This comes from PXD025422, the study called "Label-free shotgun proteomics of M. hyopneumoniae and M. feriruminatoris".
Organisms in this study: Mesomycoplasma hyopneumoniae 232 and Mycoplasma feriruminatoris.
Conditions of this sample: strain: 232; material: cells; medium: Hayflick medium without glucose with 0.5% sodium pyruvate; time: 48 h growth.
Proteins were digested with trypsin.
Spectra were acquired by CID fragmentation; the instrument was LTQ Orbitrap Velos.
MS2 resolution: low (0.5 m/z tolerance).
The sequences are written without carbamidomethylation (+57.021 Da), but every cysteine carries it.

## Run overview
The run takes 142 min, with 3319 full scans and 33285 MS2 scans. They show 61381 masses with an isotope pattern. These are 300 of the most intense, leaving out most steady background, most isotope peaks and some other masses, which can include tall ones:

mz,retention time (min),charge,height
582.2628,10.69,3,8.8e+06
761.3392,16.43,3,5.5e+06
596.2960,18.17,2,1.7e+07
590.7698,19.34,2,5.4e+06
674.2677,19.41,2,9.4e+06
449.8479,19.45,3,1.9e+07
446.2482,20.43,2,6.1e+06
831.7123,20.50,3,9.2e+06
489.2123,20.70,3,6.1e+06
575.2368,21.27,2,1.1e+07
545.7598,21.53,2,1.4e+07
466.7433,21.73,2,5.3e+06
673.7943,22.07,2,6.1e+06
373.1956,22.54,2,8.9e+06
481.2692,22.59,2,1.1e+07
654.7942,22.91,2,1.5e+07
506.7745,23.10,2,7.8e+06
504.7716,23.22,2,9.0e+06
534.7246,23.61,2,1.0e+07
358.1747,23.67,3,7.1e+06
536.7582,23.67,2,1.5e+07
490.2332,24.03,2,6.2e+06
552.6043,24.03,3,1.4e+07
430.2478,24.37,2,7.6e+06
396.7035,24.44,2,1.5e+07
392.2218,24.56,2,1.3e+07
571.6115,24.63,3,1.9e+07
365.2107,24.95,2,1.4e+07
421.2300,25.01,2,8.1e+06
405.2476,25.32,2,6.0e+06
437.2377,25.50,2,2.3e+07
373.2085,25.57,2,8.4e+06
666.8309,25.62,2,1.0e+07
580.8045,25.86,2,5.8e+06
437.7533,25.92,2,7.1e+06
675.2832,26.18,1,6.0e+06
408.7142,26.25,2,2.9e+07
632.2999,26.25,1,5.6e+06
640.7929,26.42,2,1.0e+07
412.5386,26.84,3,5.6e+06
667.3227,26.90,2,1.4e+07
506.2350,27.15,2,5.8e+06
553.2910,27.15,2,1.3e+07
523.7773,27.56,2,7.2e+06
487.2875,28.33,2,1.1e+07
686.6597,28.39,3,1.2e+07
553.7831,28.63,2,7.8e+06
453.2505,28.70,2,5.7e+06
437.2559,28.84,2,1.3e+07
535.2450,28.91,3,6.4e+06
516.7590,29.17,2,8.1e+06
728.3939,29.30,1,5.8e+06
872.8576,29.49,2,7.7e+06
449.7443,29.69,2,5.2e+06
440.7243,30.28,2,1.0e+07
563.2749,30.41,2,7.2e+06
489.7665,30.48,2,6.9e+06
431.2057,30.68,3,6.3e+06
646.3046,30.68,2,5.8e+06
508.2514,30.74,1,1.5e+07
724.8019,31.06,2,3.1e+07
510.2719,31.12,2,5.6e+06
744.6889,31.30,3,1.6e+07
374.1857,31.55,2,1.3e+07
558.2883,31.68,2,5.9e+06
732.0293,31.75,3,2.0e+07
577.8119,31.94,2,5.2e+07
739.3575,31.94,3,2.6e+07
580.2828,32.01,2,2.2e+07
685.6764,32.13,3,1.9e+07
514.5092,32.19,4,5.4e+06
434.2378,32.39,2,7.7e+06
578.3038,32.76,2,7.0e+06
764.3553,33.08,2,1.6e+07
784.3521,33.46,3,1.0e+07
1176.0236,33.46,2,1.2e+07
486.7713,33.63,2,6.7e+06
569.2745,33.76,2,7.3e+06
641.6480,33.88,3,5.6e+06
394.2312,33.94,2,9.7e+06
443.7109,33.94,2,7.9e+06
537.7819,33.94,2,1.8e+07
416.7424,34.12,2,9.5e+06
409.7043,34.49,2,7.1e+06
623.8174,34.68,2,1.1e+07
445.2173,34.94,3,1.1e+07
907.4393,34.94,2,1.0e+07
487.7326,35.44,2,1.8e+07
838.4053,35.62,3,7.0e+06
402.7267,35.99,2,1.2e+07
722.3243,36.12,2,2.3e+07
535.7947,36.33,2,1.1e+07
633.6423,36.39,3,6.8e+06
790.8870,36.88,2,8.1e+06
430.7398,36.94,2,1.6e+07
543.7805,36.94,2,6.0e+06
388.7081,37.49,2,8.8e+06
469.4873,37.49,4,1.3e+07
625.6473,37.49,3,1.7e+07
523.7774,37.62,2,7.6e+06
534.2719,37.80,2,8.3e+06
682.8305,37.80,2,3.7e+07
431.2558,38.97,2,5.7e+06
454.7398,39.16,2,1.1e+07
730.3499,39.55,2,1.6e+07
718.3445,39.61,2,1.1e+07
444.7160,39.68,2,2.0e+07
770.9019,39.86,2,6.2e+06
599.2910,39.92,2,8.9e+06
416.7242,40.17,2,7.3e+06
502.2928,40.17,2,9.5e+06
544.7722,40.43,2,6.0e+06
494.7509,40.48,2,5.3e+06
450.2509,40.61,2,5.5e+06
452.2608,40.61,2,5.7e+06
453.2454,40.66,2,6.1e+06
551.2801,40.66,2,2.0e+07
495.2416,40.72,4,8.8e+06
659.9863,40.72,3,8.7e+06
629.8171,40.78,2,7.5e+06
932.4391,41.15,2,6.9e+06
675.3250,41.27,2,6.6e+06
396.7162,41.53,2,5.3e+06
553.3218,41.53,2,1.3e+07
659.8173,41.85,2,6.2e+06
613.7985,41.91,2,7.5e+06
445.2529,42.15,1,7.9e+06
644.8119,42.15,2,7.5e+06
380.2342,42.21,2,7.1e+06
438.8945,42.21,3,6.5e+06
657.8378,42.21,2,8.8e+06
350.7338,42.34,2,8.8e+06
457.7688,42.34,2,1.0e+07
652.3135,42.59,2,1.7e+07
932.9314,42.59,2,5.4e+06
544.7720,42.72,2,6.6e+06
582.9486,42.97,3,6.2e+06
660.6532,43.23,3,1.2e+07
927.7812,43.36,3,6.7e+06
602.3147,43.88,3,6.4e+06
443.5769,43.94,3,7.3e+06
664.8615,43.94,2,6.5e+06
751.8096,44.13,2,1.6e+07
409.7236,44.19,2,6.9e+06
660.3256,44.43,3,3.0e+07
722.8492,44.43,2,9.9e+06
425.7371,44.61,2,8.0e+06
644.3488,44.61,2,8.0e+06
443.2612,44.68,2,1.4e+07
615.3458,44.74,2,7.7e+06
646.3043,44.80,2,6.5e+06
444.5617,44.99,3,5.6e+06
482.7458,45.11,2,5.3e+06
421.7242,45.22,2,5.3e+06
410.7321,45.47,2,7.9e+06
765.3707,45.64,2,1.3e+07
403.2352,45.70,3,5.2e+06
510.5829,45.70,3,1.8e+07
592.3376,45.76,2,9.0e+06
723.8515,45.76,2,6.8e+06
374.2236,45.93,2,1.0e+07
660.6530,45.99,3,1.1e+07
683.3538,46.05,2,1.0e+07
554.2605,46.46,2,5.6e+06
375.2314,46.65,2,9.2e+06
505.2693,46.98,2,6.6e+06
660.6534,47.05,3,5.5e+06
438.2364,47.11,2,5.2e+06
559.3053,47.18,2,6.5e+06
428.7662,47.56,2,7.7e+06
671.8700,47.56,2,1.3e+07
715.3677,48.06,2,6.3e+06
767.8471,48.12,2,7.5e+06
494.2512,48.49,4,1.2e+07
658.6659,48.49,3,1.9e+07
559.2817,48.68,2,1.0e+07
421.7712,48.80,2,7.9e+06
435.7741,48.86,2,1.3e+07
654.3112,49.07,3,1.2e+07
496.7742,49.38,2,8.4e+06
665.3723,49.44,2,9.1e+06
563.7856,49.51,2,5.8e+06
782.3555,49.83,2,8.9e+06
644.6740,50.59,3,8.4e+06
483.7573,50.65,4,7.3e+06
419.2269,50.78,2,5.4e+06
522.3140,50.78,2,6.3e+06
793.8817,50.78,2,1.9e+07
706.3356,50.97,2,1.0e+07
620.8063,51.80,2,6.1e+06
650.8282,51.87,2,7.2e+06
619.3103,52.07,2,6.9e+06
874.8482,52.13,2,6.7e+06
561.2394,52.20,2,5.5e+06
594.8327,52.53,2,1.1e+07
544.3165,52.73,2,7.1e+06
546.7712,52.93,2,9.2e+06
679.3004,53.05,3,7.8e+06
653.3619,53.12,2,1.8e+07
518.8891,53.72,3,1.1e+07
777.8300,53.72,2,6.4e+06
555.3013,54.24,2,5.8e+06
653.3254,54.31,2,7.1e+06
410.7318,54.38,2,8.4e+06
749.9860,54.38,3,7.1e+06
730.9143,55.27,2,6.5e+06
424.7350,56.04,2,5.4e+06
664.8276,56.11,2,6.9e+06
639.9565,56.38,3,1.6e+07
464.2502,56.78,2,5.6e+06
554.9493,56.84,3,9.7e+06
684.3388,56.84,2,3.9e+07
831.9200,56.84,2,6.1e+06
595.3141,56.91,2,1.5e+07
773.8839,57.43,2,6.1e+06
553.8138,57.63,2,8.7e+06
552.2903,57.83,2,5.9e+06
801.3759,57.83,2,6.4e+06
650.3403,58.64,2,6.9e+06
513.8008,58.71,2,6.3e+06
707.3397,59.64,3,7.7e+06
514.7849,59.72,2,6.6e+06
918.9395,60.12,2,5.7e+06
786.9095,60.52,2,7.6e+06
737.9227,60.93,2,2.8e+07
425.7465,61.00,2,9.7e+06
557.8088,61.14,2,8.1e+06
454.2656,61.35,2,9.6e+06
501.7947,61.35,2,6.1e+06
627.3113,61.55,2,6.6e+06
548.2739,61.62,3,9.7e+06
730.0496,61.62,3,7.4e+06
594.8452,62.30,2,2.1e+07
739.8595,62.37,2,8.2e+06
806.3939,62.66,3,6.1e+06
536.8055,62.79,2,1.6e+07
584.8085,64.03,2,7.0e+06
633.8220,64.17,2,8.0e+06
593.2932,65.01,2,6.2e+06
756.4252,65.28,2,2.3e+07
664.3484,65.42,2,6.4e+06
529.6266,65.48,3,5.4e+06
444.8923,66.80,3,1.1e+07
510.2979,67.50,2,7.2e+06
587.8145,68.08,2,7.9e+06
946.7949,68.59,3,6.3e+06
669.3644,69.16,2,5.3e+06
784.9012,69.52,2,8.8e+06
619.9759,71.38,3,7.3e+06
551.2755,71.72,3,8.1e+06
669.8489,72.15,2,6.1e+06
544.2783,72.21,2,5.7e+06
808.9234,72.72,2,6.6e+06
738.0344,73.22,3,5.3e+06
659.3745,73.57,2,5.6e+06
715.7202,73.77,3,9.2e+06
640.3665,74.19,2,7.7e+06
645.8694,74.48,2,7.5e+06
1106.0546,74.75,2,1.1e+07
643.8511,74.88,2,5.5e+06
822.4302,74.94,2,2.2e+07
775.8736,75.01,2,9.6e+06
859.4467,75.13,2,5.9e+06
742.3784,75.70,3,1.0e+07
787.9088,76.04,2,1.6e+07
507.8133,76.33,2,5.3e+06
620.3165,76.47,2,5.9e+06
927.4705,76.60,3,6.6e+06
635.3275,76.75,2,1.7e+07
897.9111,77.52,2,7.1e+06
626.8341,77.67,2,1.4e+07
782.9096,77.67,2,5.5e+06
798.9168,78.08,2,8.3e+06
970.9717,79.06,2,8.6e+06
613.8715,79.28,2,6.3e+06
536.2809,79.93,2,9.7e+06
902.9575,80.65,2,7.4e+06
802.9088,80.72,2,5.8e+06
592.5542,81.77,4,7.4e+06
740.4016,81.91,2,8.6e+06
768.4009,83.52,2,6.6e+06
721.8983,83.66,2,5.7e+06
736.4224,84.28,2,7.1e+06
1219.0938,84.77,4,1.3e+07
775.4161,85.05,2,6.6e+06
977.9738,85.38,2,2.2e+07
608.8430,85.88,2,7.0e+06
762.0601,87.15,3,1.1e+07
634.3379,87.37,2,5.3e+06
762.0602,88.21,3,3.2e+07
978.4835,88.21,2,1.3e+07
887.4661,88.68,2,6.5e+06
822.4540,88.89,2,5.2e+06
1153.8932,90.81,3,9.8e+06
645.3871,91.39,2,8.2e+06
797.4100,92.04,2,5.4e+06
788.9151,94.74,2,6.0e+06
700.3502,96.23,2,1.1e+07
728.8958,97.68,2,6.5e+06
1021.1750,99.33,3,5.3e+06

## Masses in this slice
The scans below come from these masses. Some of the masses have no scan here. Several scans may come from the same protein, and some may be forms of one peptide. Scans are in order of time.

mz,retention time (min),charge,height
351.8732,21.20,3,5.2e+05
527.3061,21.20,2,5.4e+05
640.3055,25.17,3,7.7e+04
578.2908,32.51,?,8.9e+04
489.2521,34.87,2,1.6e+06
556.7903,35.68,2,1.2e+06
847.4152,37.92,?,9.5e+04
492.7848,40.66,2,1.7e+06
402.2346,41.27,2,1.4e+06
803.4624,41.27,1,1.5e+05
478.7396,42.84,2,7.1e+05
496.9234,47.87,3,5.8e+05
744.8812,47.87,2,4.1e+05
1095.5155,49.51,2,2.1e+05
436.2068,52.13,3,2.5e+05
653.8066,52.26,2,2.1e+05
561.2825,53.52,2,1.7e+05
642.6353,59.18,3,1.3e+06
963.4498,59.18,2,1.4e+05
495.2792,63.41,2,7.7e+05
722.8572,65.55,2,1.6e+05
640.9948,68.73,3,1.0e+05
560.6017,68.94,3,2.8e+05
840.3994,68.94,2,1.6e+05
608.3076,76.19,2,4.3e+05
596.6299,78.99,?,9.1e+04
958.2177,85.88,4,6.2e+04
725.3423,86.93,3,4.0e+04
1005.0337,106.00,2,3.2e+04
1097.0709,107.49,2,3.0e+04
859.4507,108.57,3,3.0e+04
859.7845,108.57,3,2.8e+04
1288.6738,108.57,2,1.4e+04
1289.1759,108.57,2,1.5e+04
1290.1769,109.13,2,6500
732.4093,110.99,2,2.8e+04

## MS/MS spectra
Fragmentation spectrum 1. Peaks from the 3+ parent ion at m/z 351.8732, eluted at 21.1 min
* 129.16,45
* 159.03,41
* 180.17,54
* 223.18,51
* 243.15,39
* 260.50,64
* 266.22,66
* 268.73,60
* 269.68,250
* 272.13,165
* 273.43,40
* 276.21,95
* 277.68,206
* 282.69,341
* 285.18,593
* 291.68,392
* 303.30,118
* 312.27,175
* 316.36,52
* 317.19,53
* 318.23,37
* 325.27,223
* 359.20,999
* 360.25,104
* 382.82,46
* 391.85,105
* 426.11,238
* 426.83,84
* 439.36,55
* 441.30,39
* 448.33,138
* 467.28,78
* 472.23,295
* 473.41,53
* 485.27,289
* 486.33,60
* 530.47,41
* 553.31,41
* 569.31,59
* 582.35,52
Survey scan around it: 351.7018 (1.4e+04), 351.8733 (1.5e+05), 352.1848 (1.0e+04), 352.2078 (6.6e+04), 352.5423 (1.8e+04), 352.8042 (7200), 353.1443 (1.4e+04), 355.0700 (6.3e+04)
Putative peptide: GTKPTPISPR
Confidence: near certain
Other contenders: -
Peak assignments: y(2) 272.13, y(3) 359.20, y(4) 472.23, y(5) 569.31, y(5)(2+) 285.18, y(8)(2+) 448.33, b(2) 159.03, b(5) 485.27, b(5)(2+) 243.15, b(6) 582.35, b(6)(2+) 291.68, b(8)(2+) 391.85, y(5)-H2O(2+) 276.21, b(5)-H2O 467.28, b(6)-H2O(2+) 282.69, y(3) isotope 360.25, y(4) isotope 473.41, b(5) isotope 486.33

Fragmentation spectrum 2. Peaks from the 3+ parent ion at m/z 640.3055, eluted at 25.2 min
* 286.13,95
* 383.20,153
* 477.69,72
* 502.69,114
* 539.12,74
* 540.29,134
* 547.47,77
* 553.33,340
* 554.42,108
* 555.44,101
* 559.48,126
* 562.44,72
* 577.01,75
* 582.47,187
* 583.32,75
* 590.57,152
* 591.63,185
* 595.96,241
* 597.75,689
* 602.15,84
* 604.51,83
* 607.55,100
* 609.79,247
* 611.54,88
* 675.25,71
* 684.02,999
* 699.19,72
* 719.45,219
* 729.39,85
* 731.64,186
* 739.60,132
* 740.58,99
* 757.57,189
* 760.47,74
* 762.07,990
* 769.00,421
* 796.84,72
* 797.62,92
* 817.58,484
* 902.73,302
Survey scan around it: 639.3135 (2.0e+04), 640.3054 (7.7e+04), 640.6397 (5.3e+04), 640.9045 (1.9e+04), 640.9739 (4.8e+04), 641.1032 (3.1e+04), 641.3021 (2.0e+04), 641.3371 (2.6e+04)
Putative peptide: no reliable match

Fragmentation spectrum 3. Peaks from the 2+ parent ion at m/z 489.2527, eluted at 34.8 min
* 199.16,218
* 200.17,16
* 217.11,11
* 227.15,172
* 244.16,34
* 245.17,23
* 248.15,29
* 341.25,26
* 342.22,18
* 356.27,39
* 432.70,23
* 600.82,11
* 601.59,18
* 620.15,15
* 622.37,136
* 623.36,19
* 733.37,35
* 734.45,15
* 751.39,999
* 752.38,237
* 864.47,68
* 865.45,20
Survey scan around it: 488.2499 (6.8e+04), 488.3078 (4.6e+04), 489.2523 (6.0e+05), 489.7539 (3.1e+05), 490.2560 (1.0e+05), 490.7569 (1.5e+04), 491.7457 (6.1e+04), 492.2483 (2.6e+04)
Putative peptide: IIEMNETK
Confidence: near certain
Other contenders: -
Peak assignments: y(2) 248.15, y(5) 622.37, y(6) 751.39, y(7) 864.47, y(7)(2+) 432.70, b(2) 227.15, b(3) 356.27, y(6)-H2O 733.37, a(2) 199.16, y(5) isotope 623.36, y(6) isotope 752.38, y(7) isotope 865.45

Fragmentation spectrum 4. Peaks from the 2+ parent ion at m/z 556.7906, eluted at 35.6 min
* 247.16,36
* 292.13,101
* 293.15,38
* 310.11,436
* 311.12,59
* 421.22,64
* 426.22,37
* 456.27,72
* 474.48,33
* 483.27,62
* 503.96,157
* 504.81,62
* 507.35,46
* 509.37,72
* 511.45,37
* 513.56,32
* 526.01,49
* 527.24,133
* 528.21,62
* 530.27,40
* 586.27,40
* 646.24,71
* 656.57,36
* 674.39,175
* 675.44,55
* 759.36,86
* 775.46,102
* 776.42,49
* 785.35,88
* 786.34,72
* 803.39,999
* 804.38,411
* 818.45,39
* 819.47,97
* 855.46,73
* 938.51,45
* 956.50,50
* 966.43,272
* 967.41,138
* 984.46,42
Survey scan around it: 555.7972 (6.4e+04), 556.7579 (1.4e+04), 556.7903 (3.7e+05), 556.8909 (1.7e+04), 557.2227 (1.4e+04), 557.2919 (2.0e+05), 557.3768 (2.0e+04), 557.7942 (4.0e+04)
Putative peptide: RTPATFEYK
Confidence: near certain
Other contenders: -
Peak assignments: y(2) 310.11, y(4) 586.27, y(7) 855.46, y(8) 956.50, b(4) 426.22, b(5) 527.24, b(6) 674.39, b(7) 803.39, b(8) 966.43, y(2)-H2O 292.13, y(3)-H2O 421.22, b(5)-H2O 509.37, b(7)-H2O 785.35, a(7) 775.46, b(5) isotope 528.21, b(6) isotope 675.44, b(7) isotope 804.38, b(8) isotope 967.41

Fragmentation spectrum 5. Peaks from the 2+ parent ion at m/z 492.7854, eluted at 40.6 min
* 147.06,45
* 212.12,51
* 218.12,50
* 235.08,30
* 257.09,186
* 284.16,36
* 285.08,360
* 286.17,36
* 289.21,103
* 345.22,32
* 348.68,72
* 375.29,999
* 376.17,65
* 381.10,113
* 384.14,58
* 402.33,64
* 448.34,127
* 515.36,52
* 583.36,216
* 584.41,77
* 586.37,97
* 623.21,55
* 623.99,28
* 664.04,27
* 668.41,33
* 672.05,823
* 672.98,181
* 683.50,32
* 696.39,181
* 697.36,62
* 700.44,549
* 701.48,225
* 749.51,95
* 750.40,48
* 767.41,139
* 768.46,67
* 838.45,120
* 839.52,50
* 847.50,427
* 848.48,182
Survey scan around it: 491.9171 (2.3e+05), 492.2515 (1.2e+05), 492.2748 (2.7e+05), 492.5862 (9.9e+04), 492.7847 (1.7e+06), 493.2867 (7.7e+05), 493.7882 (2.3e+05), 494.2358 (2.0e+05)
Putative peptide: HFNAIIAAK
Confidence: near certain
Other contenders: -
Peak assignments: y(1) 147.06, y(2) 218.12, y(3) 289.21, y(4) 402.33, y(5) 515.36, y(6) 586.37, y(7) 700.44, y(8) 847.50, b(2) 285.08, b(5) 583.36, b(6) 696.39, b(7) 767.41, b(8) 838.45, y(7)-NH3 683.50, b(3)-H2O 381.10, b(7)-H2O 749.51, a(2) 257.09, a(6) 668.41, b(5) isotope 584.41, b(6) isotope 697.36, y(7) isotope 701.48, b(7) isotope 768.46, b(8) isotope 839.52, y(8) isotope 848.48

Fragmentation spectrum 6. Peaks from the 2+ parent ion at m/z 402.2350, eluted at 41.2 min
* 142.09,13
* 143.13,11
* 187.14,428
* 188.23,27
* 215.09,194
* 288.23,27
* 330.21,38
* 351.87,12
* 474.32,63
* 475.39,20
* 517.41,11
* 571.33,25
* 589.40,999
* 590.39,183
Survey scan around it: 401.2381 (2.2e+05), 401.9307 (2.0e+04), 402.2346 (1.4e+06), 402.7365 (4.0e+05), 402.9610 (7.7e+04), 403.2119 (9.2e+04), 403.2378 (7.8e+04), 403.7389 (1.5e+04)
Putative peptide: TIDSVIR
Confidence: near certain
Other contenders: -
Peak assignments: y(2) 288.23, y(4) 474.32, y(5) 589.40, b(2) 215.09, b(3) 330.21, y(5)-H2O 571.33, a(2) 187.14, y(4) isotope 475.39, y(5) isotope 590.39

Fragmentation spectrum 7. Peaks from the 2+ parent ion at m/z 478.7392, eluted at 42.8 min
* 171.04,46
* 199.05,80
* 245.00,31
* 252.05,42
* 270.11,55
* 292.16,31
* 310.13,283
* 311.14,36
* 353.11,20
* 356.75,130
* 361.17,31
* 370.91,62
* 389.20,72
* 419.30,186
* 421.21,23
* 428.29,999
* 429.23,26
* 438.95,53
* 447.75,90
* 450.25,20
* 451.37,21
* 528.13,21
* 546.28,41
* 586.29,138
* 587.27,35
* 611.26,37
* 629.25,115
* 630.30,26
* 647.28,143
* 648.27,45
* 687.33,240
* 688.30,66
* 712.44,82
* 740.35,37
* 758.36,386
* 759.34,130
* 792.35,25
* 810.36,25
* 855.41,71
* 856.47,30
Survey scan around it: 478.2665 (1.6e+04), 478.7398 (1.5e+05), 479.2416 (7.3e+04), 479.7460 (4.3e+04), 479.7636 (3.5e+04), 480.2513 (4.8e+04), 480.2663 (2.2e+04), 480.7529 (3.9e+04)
Relative to scan 4, the neutral mass is about 156.10 Da lighter. Recurring here: scan 4's y(2), y(4) and y(7). Moved by the same mass: scan 4's b(4) to 270.11 (b(3) here), b(7) to 647.28 (b(6) here), b(8) to 810.36 (b(7) here).
Putative peptide: TPATFEYK
Confidence: near certain
Other contenders: -
Peak assignments: y(2) 310.13, y(4) 586.29, y(5) 687.33, y(6) 758.36, y(7) 855.41, y(7)(2+) 428.29, b(2) 199.05, b(3) 270.11, b(6) 647.28, b(7) 810.36, y(2)-H2O 292.16, y(3)-H2O 421.21, y(6)-H2O 740.35, y(7)-H2O(2+) 419.30, b(3)-H2O 252.05, b(4)-H2O 353.11, b(6)-H2O 629.25, b(7)-H2O 792.35, a(2) 171.04, y(4) isotope 587.27, b(6)-H2O isotope 630.30, b(6) isotope 648.27, y(5) isotope 688.30, y(6) isotope 759.34, y(7) isotope 856.47

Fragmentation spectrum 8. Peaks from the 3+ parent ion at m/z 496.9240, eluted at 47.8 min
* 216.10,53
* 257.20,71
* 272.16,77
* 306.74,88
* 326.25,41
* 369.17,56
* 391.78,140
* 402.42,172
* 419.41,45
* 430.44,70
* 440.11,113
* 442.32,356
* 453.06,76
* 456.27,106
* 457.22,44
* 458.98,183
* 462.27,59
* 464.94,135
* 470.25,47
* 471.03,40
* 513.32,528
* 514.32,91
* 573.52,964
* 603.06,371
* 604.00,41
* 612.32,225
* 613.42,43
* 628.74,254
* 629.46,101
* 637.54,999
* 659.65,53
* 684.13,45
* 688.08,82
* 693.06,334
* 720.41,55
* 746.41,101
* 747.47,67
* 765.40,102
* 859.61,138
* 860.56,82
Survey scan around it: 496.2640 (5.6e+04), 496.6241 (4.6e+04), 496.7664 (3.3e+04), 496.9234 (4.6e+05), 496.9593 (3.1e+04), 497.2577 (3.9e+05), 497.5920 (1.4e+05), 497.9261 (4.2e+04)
Putative peptide: NTQYVTGLVGSHGR
Confidence: near certain
Other contenders: -
Peak assignments: y(3) 369.17, y(4) 456.27, y(5) 513.32, y(5)(2+) 257.20, y(6) 612.32, y(6)(2+) 306.74, y(8)(2+) 391.78, y(9)(2+) 442.32, y(11)(2+) 573.52, y(12)(2+) 637.54, y(13)(2+) 688.08, y(13)(3+) 458.98, b(2) 216.10, b(12)(2+) 629.46, y(8)-NH3 765.40, b(3)-H2O 326.25, b(7)-H2O 746.41, b(8)-H2O(2+) 430.44, y(4) isotope 457.22, y(5) isotope 514.32, y(6) isotope 613.42

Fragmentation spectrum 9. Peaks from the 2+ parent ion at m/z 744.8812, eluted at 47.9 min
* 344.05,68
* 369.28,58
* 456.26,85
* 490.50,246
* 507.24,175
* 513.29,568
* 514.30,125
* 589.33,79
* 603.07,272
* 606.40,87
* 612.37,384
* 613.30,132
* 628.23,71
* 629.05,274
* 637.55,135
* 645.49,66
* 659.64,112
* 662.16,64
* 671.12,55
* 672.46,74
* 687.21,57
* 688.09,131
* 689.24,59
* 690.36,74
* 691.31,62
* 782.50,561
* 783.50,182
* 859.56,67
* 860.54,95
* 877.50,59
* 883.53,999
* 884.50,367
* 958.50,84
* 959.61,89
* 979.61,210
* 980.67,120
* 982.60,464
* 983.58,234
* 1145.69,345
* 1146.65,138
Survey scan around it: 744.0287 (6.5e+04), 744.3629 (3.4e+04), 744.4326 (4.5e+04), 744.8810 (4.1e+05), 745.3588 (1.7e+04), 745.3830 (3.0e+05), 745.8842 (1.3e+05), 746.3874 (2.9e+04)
Same neutral mass as scan 8, at another charge and at about the same time. Recurring here: that scan's y(3), y(4), y(5), y(6), y(12)(2+) and y(13)(2+).
Putative peptide: NTQYVTGLVGSHGR
Confidence: near certain
Other contenders: -
Peak assignments: y(3) 369.28, y(4) 456.26, y(5) 513.29, y(6) 612.37, y(8) 782.50, y(9) 883.53, y(10) 982.60, y(11) 1145.69, y(12)(2+) 637.55, y(13)(2+) 688.09, b(4) 507.24, b(5) 606.40, b(8) 877.50, b(5)-NH3 589.33, b(6)-NH3 690.36, b(8)-H2O 859.56, b(8)-NH3 860.54, b(9)-H2O 958.50, b(9)-NH3 959.61, y(5) isotope 514.30, y(6) isotope 613.30, y(8) isotope 783.50, y(9) isotope 884.50, y(10) isotope 983.58, y(11) isotope 1146.65

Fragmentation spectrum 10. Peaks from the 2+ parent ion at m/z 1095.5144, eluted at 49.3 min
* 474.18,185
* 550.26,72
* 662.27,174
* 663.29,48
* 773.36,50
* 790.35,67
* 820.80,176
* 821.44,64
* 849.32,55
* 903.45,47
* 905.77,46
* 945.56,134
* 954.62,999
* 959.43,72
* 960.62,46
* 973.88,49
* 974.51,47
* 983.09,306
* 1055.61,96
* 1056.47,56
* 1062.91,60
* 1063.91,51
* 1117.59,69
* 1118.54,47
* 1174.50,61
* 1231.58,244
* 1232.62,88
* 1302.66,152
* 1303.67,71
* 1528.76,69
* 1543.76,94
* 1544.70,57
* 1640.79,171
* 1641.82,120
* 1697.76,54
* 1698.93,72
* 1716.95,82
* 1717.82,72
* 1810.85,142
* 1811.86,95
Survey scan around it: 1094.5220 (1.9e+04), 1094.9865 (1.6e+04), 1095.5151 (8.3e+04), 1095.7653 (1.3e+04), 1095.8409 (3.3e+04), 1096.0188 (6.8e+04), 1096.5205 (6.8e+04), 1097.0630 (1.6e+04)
Putative peptide: no confident match

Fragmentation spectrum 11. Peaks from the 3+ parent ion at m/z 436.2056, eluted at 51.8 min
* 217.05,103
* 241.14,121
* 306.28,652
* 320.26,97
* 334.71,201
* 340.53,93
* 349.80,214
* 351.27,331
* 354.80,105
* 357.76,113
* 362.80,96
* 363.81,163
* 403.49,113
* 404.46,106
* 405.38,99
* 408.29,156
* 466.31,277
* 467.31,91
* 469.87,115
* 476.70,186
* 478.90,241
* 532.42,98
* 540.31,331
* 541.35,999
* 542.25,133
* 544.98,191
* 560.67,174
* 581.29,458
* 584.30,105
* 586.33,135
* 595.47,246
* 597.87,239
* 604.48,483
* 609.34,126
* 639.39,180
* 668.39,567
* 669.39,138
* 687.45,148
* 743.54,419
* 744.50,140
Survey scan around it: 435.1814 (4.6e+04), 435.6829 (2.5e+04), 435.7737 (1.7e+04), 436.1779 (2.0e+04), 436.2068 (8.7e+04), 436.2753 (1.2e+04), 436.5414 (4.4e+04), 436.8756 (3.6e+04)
Putative peptide: VTHGPFSDDFGK
Confidence: near certain
Other contenders: -
Peak assignments: y(3) 351.27, y(4) 466.31, y(5) 581.29, y(6) 668.39, y(6)(2+) 334.71, y(7)(2+) 408.29, y(11)(2+) 604.48, b(6) 639.39, b(7)(2+) 363.81, b(9)(2+) 478.90, b(7)-H2O(2+) 354.80, b(9)-H2O(2+) 469.87, b(6)(2+) or b(3)-H2O 320.26, y(4) isotope 467.31, y(6) isotope 669.39

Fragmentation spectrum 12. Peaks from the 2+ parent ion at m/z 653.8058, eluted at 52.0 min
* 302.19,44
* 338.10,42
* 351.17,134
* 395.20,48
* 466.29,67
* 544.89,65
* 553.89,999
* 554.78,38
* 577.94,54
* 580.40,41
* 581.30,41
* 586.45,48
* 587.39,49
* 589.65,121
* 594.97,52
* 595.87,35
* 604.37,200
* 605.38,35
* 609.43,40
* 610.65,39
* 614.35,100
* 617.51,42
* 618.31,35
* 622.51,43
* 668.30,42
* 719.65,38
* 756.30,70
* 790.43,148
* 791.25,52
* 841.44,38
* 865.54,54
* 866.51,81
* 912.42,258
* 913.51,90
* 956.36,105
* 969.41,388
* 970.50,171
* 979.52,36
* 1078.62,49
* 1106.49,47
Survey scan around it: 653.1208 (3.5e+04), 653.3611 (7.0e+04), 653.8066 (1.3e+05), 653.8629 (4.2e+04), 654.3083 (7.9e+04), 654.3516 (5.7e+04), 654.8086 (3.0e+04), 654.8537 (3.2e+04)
The same neutral mass as scan 11, in a different charge state and at about the same time. Recurring here: scan 11's y(3), y(4), y(6) and y(11)(2+).
Putative peptide: VTHGPFSDDFGK
Confidence: near certain
Other contenders: -
Peak assignments: y(3) 351.17, y(4) 466.29, y(6) 668.30, y(8) 912.42, y(9) 969.41, y(10) 1106.49, y(10)(2+) 553.89, y(11)(2+) 604.37, b(3) 338.10, b(4) 395.20, b(8) 841.44, b(9) 956.36, y(8) isotope 913.51, y(9) isotope 970.50

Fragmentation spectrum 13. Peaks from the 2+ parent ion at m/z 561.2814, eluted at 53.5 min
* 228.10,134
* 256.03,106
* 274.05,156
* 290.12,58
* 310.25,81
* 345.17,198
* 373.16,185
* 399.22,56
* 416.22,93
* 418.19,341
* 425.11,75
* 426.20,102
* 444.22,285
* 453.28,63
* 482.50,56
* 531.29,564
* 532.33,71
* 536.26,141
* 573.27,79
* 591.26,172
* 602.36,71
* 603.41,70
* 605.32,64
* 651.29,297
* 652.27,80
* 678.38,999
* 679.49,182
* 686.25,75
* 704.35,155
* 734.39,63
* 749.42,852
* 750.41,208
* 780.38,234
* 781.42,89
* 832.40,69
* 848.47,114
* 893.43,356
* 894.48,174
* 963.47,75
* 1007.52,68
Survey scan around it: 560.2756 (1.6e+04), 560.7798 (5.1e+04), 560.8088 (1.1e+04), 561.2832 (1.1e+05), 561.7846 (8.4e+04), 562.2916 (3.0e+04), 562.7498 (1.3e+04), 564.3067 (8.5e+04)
Putative peptide: ASDVAFIQDR
Confidence: near certain
Other contenders: -
Peak assignments: y(2) 290.12, y(3) 418.19, y(4) 531.29, y(5) 678.38, y(6) 749.42, y(7) 848.47, y(8) 963.47, y(8)(2+) 482.50, b(3) 274.05, b(4) 373.16, b(5) 444.22, b(6) 591.26, b(7) 704.35, b(8) 832.40, b(3)-H2O 256.03, b(5)-H2O 426.20, b(6)-H2O 573.27, b(7)-H2O 686.25, a(4) 345.17, y(4) isotope 532.33, y(5) isotope 679.49, y(6) isotope 750.41

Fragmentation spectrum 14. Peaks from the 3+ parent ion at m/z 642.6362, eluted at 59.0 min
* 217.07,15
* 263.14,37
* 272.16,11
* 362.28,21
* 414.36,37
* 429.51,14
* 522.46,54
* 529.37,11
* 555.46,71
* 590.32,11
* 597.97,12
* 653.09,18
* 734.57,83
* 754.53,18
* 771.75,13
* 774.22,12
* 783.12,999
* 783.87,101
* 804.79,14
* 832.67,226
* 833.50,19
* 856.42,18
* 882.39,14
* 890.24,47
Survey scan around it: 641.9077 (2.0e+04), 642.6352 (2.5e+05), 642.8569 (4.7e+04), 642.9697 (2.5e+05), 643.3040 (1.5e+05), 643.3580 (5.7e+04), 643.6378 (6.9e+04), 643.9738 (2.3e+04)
Putative peptide: FDVPYYEENPNKPGEK
Confidence: very likely
Other contenders: -
Peak assignments: y(12)(2+) 734.57, y(13)(2+) 783.12, y(14)(2+) 832.67, y(14)(3+) 555.46, b(2) 263.14, b(3) 362.28

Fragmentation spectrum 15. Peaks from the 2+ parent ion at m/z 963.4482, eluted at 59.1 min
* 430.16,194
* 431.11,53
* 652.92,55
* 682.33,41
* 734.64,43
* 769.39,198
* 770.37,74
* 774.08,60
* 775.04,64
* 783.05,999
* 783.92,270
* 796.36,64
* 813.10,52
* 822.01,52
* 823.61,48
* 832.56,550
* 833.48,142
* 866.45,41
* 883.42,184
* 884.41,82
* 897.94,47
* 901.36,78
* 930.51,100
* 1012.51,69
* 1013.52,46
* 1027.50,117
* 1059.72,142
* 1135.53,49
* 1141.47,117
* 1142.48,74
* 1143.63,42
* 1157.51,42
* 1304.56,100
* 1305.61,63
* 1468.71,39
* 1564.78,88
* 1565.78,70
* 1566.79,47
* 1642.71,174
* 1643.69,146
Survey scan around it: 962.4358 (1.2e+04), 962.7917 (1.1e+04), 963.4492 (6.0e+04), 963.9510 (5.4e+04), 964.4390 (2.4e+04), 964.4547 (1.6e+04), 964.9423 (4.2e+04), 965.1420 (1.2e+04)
Putative peptide: FDVPYYEENPNKPGEK
Confidence: near certain
Other contenders: -
Peak assignments: y(4) 430.16, y(7) 769.39, y(8) 883.42, y(9) 1012.51, y(10) 1141.47, y(11) 1304.56, y(11)(2+) 652.92, y(13) 1564.78, y(13)(2+) 783.05, y(14)(2+) 832.56, b(9) 1157.51, y(8)-NH3 866.45, a(12) 1468.71, y(7) isotope 770.37, y(8) isotope 884.41, y(9) isotope 1013.52, y(10) isotope 1142.48, y(11) isotope 1305.61

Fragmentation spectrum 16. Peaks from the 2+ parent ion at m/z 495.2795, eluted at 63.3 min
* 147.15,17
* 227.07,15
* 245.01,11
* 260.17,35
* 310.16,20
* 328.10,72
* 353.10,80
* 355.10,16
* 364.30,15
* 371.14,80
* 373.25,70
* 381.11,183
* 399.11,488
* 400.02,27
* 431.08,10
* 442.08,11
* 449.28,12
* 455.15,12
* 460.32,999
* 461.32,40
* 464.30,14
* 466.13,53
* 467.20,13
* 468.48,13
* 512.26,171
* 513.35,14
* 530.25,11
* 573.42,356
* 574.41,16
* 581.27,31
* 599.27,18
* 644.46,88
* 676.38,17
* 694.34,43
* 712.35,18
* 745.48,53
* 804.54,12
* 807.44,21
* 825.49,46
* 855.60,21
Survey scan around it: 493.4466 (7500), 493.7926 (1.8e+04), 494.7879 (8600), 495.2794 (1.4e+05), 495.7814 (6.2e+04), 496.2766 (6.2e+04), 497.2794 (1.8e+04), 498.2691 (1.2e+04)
Putative peptide: EDTAISLLK
Confidence: near certain
Other contenders: -
Peak assignments: y(1) 147.15, y(2) 260.17, y(3) 373.25, y(4) 460.32, y(5) 573.42, y(6) 644.46, y(7) 745.48, b(5) 530.25, b(3)-H2O 328.10, b(4)-H2O 399.11, b(5)-H2O 512.26, b(8)-H2O 825.49, b(4)-H2O isotope 400.02, y(4) isotope 461.32, b(5)-H2O isotope 513.35, y(5) isotope 574.41

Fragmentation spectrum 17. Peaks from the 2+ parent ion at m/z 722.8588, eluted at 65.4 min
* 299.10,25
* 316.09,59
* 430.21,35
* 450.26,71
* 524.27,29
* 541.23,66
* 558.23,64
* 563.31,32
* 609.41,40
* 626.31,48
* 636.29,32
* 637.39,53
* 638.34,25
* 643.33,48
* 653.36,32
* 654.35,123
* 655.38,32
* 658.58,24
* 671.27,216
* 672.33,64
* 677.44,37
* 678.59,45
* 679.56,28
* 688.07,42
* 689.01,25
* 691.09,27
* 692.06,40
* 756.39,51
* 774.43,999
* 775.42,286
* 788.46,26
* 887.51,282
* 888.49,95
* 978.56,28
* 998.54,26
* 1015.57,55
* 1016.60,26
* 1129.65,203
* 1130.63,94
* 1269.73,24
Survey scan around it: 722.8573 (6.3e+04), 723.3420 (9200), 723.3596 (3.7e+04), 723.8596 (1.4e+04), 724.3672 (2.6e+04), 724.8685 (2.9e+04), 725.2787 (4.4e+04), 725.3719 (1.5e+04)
Putative peptide: WENQLPNLSTDK
Confidence: near certain
Other contenders: -
Peak assignments: y(4) 450.26, y(5) 563.31, y(6) 677.44, y(7) 774.43, y(8) 887.51, y(9) 1015.57, y(10) 1129.65, b(2) 316.09, b(3) 430.21, b(4) 558.23, b(5) 671.27, y(7)-H2O 756.39, y(9)-NH3 998.54, b(2)-NH3 299.10, b(4)-NH3 541.23, b(5)-H2O 653.36, b(5)-NH3 654.35, b(8)-NH3 978.56, a(5) 643.33, b(5)-NH3 isotope 655.38, b(5) isotope 672.33, y(7) isotope 775.42, y(8) isotope 888.49, y(9) isotope 1016.60, y(10) isotope 1130.63

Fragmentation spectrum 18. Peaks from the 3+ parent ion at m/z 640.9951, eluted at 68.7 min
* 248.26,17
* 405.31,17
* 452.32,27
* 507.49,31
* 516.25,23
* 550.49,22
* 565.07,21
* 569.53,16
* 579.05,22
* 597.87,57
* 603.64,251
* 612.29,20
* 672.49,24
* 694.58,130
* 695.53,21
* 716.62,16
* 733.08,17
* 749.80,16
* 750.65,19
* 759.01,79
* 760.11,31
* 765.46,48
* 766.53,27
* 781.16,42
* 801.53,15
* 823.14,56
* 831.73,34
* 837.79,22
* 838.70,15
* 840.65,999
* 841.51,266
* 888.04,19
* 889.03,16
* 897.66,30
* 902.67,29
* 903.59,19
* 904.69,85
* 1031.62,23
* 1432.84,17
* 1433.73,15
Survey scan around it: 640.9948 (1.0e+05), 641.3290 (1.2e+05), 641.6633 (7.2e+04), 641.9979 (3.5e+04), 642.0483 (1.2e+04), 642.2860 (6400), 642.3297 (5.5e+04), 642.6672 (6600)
Putative peptide: IKYENLEEHFQEITK
Confidence: near certain
Other contenders: -
Peak assignments: y(2) 248.26, y(6) 765.46, y(7) 902.67, y(8) 1031.62, y(11)(2+) 694.58, y(12)(2+) 759.01, y(13)(2+) 840.65, y(14)(2+) 904.69, y(14)(3+) 603.64, b(3) 405.31, b(9)(2+) 579.05, b(12)(2+) 781.16, b(13)(2+) 837.79, y(8)-H2O(2+) 507.49, y(6) isotope 766.53, y(7) isotope 903.59

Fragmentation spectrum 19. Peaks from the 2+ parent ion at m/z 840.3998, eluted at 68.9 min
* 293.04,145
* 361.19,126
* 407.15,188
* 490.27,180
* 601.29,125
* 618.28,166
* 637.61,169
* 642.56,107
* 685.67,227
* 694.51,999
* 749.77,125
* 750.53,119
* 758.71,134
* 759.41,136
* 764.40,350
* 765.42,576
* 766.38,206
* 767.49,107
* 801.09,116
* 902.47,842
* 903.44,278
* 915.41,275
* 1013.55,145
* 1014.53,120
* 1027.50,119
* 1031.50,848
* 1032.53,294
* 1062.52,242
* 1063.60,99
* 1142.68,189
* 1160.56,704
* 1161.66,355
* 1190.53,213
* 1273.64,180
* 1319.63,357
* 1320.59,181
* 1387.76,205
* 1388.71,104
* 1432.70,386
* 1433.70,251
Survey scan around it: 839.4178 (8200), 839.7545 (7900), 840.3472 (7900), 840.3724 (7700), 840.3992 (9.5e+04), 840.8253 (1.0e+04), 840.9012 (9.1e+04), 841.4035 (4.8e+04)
Compared with scan 18, the neutral mass is about 241.18 Da lighter. Recurring here: scan 18's y(6), y(7), y(8) and y(11)(2+).
Putative peptide: YENLEEHFQEITK
Confidence: near certain
Other contenders: -
Peak assignments: y(3) 361.19, y(4) 490.27, y(5) 618.28, y(6) 765.42, y(7) 902.47, y(8) 1031.50, y(9) 1160.56, y(10) 1273.64, y(10)(2+) 637.61, y(11) 1387.76, y(11)(2+) 694.51, b(2) 293.04, b(3) 407.15, b(7) 915.41, b(8) 1062.52, b(9) 1190.53, b(10) 1319.63, b(11) 1432.70, y(5)-NH3 601.29, y(8)-H2O 1013.55, y(6) isotope 766.38, y(7) isotope 903.44, y(8) isotope 1032.53, b(8) isotope 1063.60, y(9) isotope 1161.66, b(10) isotope 1320.59, y(11) isotope 1388.71, b(11) isotope 1433.70

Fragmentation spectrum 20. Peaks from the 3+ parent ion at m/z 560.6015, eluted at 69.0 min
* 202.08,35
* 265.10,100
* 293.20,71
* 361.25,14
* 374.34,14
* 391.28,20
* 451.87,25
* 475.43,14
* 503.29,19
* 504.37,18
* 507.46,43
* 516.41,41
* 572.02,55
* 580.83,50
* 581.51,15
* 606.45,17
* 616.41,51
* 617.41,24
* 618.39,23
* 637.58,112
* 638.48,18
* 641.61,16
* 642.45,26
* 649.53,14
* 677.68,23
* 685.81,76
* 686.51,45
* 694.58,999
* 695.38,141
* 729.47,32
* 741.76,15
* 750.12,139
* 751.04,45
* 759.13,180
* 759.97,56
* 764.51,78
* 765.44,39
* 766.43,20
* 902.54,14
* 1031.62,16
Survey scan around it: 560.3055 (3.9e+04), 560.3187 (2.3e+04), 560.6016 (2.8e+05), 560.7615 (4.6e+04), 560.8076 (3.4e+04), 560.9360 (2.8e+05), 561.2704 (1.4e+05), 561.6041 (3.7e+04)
Same neutral mass as scan 19, in a different charge state and at about the same time. Shared peaks include scan 19's b(2), y(7), y(8), y(10)(2+) and y(11)(2+).
Putative peptide: YENLEEHFQEITK
Confidence: near certain
Other contenders: -
Peak assignments: y(7) 902.54, y(7)(2+) 451.87, y(8) 1031.62, y(8)(2+) 516.41, y(9)(2+) 580.83, y(10)(2+) 637.58, y(11)(2+) 694.58, y(12)(2+) 759.13, b(2) 293.20, y(8)-H2O(2+) 507.46, y(9)-H2O(2+) 572.02, y(12)-H2O(2+) 750.12, a(2) 265.10

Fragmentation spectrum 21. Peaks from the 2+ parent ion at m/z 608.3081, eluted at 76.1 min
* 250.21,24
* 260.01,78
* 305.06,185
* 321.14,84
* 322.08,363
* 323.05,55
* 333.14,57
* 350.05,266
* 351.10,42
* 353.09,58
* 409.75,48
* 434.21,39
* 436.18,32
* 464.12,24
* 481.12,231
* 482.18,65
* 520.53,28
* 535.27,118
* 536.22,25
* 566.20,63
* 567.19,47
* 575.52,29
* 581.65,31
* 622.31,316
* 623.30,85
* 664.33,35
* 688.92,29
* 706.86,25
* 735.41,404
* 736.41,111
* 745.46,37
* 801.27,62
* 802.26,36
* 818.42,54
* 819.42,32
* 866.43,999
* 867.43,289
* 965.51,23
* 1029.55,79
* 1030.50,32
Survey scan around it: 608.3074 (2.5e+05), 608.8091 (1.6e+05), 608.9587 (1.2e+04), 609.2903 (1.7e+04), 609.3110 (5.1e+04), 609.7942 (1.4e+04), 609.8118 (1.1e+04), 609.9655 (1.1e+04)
Putative peptide: WYMISTISSK
Confidence: near certain
Other contenders: -
Peak assignments: y(3) 321.14, y(4) 434.21, y(5) 535.27, y(6) 622.31, y(7) 735.41, y(8) 866.43, y(9) 1029.55, b(2) 350.05, b(3) 481.12, b(3)-NH3 464.12, a(2) 322.08, a(4) 566.20, b(2) isotope 351.10, b(3) isotope 482.18, y(5) isotope 536.22, y(6) isotope 623.30, y(7) isotope 736.41, y(8) isotope 867.43, y(9) isotope 1030.50

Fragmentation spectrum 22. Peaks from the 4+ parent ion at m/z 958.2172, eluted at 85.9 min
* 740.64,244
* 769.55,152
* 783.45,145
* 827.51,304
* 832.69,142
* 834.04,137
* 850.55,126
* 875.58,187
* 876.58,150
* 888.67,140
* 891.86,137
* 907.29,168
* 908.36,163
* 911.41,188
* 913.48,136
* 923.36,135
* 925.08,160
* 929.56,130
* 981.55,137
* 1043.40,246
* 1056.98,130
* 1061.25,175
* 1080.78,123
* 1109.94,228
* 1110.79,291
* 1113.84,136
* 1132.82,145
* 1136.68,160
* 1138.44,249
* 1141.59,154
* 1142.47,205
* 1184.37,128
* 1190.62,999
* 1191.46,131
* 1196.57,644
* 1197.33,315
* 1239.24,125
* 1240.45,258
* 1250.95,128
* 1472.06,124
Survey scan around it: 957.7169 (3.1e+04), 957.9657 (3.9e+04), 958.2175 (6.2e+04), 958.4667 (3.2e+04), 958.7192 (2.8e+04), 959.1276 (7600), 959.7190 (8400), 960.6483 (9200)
Putative peptide: IKYENLEEHFQEITKFDVPYYEEN[Deamidated]PNKPGEK picked at isotope +1
Confidence: long shot
Other contenders: IKYENLEEHFQEITKFDVPYYEENPNKPGEK picked at isotope +2 - long shot; IKYENLEEHFQEITKFDVPYYEENPN[Deamidated]KPGEK picked at isotope +1 - long shot
The 1 Da shift has two readings: isotope or deamidation.
Peak assignments (top candidate): y(7) 769.55, y(10) 1142.47, y(13)(2+) 783.45, y(22)(3+) 891.86, y(29)(3+) 1196.57, b(18)(2+) 1132.82, y(20)-H2O(2+) or y(29)-H2O(3+) 1190.62

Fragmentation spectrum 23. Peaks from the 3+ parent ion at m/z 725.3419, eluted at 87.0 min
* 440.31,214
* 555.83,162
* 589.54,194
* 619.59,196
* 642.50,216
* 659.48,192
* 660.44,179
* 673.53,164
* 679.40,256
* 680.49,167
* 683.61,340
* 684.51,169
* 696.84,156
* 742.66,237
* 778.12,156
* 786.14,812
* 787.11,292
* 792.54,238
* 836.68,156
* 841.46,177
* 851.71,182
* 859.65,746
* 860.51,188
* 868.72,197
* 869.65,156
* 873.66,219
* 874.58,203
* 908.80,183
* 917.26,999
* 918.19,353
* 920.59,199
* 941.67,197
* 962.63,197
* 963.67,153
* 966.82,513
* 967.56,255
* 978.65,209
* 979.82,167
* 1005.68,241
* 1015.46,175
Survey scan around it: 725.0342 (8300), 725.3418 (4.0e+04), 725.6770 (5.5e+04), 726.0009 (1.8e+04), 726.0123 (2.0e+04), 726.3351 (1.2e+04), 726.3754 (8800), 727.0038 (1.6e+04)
Putative peptide: unknown

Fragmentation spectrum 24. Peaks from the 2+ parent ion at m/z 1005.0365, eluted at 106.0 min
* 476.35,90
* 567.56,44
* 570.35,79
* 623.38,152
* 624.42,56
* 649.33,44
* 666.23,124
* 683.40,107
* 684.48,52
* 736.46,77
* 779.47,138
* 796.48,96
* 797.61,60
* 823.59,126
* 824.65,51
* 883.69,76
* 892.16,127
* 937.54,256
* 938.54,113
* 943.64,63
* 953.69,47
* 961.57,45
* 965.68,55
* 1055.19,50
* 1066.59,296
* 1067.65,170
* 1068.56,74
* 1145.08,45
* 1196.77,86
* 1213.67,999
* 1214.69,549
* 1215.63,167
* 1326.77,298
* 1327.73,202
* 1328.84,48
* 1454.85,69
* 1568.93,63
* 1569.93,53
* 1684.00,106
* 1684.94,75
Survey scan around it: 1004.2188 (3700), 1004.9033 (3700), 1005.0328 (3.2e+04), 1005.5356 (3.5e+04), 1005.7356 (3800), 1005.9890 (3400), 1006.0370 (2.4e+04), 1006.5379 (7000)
Putative peptide: IIVDNQIFENSLFSELK
Confidence: near certain
Other contenders: -
Peak assignments: y(4) 476.35, y(5) 623.38, y(6) 736.46, y(7) 823.59, y(8) 937.54, y(9) 1066.59, y(10) 1213.67, y(11) 1326.77, y(12) 1454.85, y(13) 1568.93, y(14) 1684.00, y(15)(2+) 892.16, b(6) 683.40, b(7) 796.48, b(8) 943.64, b(7)-NH3 779.47, y(5) isotope 624.42, b(6) isotope 684.48, b(7) isotope 797.61, y(7) isotope 824.65, y(8) isotope 938.54, y(9) isotope 1067.65, y(10) isotope 1214.69, y(11) isotope 1327.73, y(13) isotope 1569.93, y(14) isotope 1684.94

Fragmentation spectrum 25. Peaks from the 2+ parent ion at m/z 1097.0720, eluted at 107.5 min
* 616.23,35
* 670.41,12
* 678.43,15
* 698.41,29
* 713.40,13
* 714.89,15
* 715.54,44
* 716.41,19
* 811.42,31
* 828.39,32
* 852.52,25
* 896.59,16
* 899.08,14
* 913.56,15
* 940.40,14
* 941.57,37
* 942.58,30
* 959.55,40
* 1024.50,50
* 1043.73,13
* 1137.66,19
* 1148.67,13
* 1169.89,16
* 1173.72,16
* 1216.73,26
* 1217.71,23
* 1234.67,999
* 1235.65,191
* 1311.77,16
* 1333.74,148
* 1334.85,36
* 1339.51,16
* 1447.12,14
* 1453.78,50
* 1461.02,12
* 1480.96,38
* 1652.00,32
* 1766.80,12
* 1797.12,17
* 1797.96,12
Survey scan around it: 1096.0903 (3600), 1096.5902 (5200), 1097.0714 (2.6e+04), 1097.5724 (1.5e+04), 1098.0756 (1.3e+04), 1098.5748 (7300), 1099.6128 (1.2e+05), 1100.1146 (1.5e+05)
Putative peptide: LLSIDGNFVPLGDNYWTLR
Confidence: near certain
Other contenders: -
Peak assignments: y(6) 852.52, y(8) 1024.50, y(10) 1234.67, y(11) 1333.74, y(12) 1480.96, y(14) 1652.00, b(9) 959.55, y(10)-H2O 1216.73, b(9)-H2O 941.57, y(10) isotope 1235.65, y(11) isotope 1334.85

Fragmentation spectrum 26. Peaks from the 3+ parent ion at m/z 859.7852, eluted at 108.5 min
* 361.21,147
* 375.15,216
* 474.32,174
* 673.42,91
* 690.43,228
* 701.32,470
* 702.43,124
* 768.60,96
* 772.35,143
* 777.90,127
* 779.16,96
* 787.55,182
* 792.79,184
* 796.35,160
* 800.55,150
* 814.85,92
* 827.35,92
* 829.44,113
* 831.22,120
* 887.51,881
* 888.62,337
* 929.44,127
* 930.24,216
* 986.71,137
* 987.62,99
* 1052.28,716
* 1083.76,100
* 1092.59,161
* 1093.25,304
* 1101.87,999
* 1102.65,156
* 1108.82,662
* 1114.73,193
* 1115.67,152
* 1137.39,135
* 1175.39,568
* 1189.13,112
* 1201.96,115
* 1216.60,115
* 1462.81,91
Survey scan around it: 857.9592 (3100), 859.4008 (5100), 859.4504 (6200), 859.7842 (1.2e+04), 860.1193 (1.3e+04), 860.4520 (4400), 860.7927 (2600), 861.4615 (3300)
Putative peptide: NIFPAFDPLVSTSNSVSVNIIGER picked at isotope +1
Confidence: very likely
Other contenders: -
Peak assignments: y(3) 361.21, y(4) 474.32, y(6) 701.32, y(7) 800.55, y(8) 887.51, y(14) 1462.81, y(21)(2+) 1101.87, y(22)(2+) 1175.39, b(3) 375.15, b(6) 690.43, b(10) 1114.73, b(15)(2+) 796.35, b(20)(2+) 1052.28, b(21)(2+) 1108.82, b(22)(2+) 1137.39, b(23)(2+) 1201.96, y(21)-H2O(2+) 1092.59, b(6)-NH3 673.42, b(18)-H2O(2+) 929.44, y(9) or b(19)-H2O(2+) 986.71, y(6) isotope 702.43, y(8) isotope 888.62, b(10) isotope 1115.67

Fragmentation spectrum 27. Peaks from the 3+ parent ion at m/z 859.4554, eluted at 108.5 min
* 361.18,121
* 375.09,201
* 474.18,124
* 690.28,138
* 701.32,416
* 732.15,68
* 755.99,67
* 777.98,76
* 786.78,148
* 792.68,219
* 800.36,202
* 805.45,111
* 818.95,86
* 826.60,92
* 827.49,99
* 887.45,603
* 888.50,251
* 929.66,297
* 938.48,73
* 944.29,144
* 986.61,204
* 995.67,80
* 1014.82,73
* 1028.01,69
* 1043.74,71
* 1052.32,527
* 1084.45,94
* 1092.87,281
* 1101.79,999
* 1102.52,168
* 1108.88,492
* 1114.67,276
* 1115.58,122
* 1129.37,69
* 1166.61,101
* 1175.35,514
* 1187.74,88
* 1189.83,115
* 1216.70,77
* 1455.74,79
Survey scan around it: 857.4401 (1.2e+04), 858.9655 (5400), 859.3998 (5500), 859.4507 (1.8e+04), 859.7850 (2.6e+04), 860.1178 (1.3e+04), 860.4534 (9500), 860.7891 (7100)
Putative peptide: NIFPAFDPLVSTSNSVSVNIIGER
Confidence: very likely
Other contenders: -
Peak assignments: y(3) 361.18, y(4) 474.18, y(6) 701.32, y(7) 800.36, y(8) 887.45, y(11) 1187.74, y(14)(2+) 732.15, y(18)(2+) 944.29, y(21)(2+) 1101.79, y(22)(2+) 1175.35, b(3) 375.09, b(6) 690.28, b(7) 805.45, b(10) 1114.67, b(18)(2+) 938.48, b(19)(2+) 995.67, b(20)(2+) 1052.32, b(21)(2+) 1108.88, b(15)-H2O(2+) 786.78, b(18)-H2O(2+) 929.66, y(9) or b(19)-H2O(2+) 986.61, y(8) isotope 888.50, b(10) isotope 1115.58

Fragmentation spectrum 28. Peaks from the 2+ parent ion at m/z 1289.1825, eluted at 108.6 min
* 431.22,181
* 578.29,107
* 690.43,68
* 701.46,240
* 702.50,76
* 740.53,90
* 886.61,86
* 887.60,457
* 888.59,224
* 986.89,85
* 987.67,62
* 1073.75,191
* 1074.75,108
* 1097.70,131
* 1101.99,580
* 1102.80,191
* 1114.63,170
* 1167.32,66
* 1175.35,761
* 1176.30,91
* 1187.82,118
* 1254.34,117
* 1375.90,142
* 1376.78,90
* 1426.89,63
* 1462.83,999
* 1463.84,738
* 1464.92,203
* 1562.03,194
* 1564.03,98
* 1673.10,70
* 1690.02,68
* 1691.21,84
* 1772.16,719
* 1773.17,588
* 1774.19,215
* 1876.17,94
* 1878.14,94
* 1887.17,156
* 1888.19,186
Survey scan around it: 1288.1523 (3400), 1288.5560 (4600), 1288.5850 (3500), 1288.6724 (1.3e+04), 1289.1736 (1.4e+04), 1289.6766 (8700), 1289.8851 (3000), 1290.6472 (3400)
Putative peptide: NIFPAFDPLVSTSNSVSVNIIGER picked at isotope +1
Confidence: near certain
Other contenders: -
Peak assignments: y(6) 701.46, y(8) 887.60, y(9) 986.89, y(10) 1073.75, y(11) 1187.82, y(13) 1375.90, y(14) 1462.83, y(15) 1562.03, y(17) 1772.16, y(17)(2+) 886.61, y(18) 1887.17, y(21)(2+) 1101.99, y(22)(2+) 1175.35, b(6) 690.43, b(10) 1114.63, b(16) 1690.02, b(18) 1876.17, b(10)-NH3 1097.70, b(16)-NH3 1673.10, y(6) isotope 702.50, y(8) isotope 888.59, y(10) isotope 1074.75, y(13) isotope 1376.78, y(14) isotope 1463.84, b(16) isotope 1691.21, y(17) isotope 1773.17, y(18) isotope 1888.19

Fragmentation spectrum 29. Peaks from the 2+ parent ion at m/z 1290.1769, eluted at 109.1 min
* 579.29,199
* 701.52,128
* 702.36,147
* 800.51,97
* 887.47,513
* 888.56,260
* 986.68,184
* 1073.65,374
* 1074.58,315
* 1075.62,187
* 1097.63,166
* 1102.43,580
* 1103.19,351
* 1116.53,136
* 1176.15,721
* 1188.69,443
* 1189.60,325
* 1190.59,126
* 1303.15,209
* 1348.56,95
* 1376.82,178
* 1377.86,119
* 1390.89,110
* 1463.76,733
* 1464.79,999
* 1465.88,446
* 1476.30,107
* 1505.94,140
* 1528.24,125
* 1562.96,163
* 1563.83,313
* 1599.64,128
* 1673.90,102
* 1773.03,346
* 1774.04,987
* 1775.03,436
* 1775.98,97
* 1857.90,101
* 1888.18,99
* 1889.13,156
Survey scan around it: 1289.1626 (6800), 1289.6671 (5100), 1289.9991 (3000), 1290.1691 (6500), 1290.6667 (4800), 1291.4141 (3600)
Putative peptide: NIFPAFDPLVSTSN[Deamidated]SVSVDIIGER picked at isotope +1
Confidence: very likely
Other contenders: NIFPAFDPLVSTSNSVSVDIIGER picked at isotope +2 - long shot
The 1 Da shift has two readings: isotope or deamidation.
Peak assignments (top candidate): y(6) 702.36, y(14) 1464.79, y(15) 1563.83, y(17) 1774.04, y(17)(2+) 887.47, y(18) 1889.13, y(21)(2+) 1102.43, y(22)(2+) 1176.15, b(10)-NH3 1097.63, b(16)-NH3 1673.90, y(14) isotope 1465.88, y(17) isotope 1775.03

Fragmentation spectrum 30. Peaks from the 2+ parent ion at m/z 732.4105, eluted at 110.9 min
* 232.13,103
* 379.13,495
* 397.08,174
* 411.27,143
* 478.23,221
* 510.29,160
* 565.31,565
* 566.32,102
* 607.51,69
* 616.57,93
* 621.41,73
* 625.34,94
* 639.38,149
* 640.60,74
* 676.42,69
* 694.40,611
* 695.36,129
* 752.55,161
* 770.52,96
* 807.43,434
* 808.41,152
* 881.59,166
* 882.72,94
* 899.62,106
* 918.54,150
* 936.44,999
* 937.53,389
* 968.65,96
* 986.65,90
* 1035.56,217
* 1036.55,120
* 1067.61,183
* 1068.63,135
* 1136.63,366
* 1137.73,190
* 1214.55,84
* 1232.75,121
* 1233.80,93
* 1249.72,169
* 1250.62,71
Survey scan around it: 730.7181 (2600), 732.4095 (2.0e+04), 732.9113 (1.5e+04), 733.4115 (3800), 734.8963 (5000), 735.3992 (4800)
Putative peptide: TLITVELESVFGR
Confidence: near certain
Other contenders: -
Peak assignments: y(2) 232.13, y(3) 379.13, y(4) 478.23, y(5) 565.31, y(6) 694.40, y(7) 807.43, y(8) 936.44, y(9) 1035.56, y(10) 1136.63, y(11) 1249.72, y(11)(2+) 625.34, b(7) 770.52, b(8) 899.62, b(9) 986.65, b(11) 1232.75, y(6)-H2O 676.42, y(8)-H2O 918.54, y(11)-H2O(2+) 616.57, b(4)-H2O 411.27, b(5)-H2O 510.29, b(6)-H2O 639.38, b(7)-H2O 752.55, b(8)-H2O 881.59, b(10)-H2O 1067.61, y(5) isotope 566.32, y(6) isotope 695.36, y(7) isotope 808.41, b(8)-H2O isotope 882.72, y(8) isotope 937.53, y(9) isotope 1036.55, b(10)-H2O isotope 1068.63, y(10) isotope 1137.73, b(11) isotope 1233.80, y(11) isotope 1250.62

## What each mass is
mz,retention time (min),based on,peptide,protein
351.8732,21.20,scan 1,GTKPTPISPR,nusG
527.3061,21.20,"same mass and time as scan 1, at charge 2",GTKPTPISPR,nusG
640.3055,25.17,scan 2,unlabelled,-
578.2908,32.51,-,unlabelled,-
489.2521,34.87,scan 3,IIEMNETK,nusG
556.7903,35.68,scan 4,RTPATFEYK,nusG
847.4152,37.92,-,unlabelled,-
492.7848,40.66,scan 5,HFNAIIAAK,F0F1 ATP synthase subunit beta (A0ABD4SXH8)
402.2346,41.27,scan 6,TIDSVIR,F0F1 ATP synthase subunit beta (A0ABD4SXH8)
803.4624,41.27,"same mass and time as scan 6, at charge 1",TIDSVIR,F0F1 ATP synthase subunit beta (A0ABD4SXH8)
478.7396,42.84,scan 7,TPATFEYK,nusG
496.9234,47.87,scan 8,NTQYVTGLVGSHGR,nusG
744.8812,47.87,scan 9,NTQYVTGLVGSHGR,nusG
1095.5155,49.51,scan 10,unlabelled,-
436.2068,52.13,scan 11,VTHGPFSDDFGK,nusG
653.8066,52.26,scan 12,VTHGPFSDDFGK,nusG
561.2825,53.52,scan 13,ASDVAFIQDR,F0F1 ATP synthase subunit beta (A0ABD4SXH8)
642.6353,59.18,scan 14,FDVPYYEENPNKPGEK,nusG
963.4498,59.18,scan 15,FDVPYYEENPNKPGEK,nusG
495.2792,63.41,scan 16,EDTAISLLK,nusG
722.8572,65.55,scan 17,WENQLPNLSTDK,mhp013
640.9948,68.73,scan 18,IKYENLEEHFQEITK,nusG
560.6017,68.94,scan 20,YENLEEHFQEITK,nusG
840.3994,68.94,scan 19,YENLEEHFQEITK,nusG
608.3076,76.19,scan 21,WYMISTISSK,nusG
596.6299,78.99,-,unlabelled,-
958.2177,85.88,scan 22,IKYENLEEHFQEITKFDVPYYEEN[Deamidated]PNKPGEK picked at isotope +1 (only a guess),"nusG, if the peptide is right"
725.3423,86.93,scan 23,unlabelled,-
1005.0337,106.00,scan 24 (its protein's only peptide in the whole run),IIVDNQIFENSLFSELK,atpH (rests on one peptide)
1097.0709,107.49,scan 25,LLSIDGNFVPLGDNYWTLR,mhp013
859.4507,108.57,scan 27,NIFPAFDPLVSTSNSVSVNIIGER,F0F1 ATP synthase subunit beta (A0ABD4SXH8)
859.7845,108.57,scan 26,NIFPAFDPLVSTSNSVSVNIIGER picked at isotope +1,F0F1 ATP synthase subunit beta (A0ABD4SXH8)
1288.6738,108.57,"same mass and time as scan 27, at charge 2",NIFPAFDPLVSTSNSVSVNIIGER,F0F1 ATP synthase subunit beta (A0ABD4SXH8)
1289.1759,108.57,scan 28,NIFPAFDPLVSTSNSVSVNIIGER picked at isotope +1,F0F1 ATP synthase subunit beta (A0ABD4SXH8)
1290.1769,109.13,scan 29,NIFPAFDPLVSTSN[Deamidated]SVSVDIIGER picked at isotope +1,F0F1 ATP synthase subunit beta (A0ABD4SXH8) (or a close relative)
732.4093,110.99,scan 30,TLITVELESVFGR,nusG

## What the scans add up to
- Scans 1, 3, 4, 7, 8, 9, 11, 12, 14, 15, 16, 18, 19, 20, 21 and 30: 12 peptides of Transcription termination/antitermination protein NusG (nusG, Q5ZZQ0, Mesomycoplasma hyopneumoniae). These scans cover residues 6-24, 27-57, 85-108 and 142-183 of its 190 residues. Scan 22 may belong here too.
- Scans 5, 6, 13, 26, 27, 28 and 29: 5 peptides of F0F1 ATP synthase subunit beta (FEF30_02980, A0ABD4SXH8, Mesomycoplasma hyopneumoniae). These scans cover residues 272-281, 329-361 and 423-429 of its 457 residues. 1 of the peptides could also come from a close relative.
- Scans 17 and 25: 2 peptides of HTH HARE-type domain-containing protein (mhp013, Q602D7, Mesomycoplasma hyopneumoniae). These scans cover residues 46-57 and 69-87 of its 92 residues.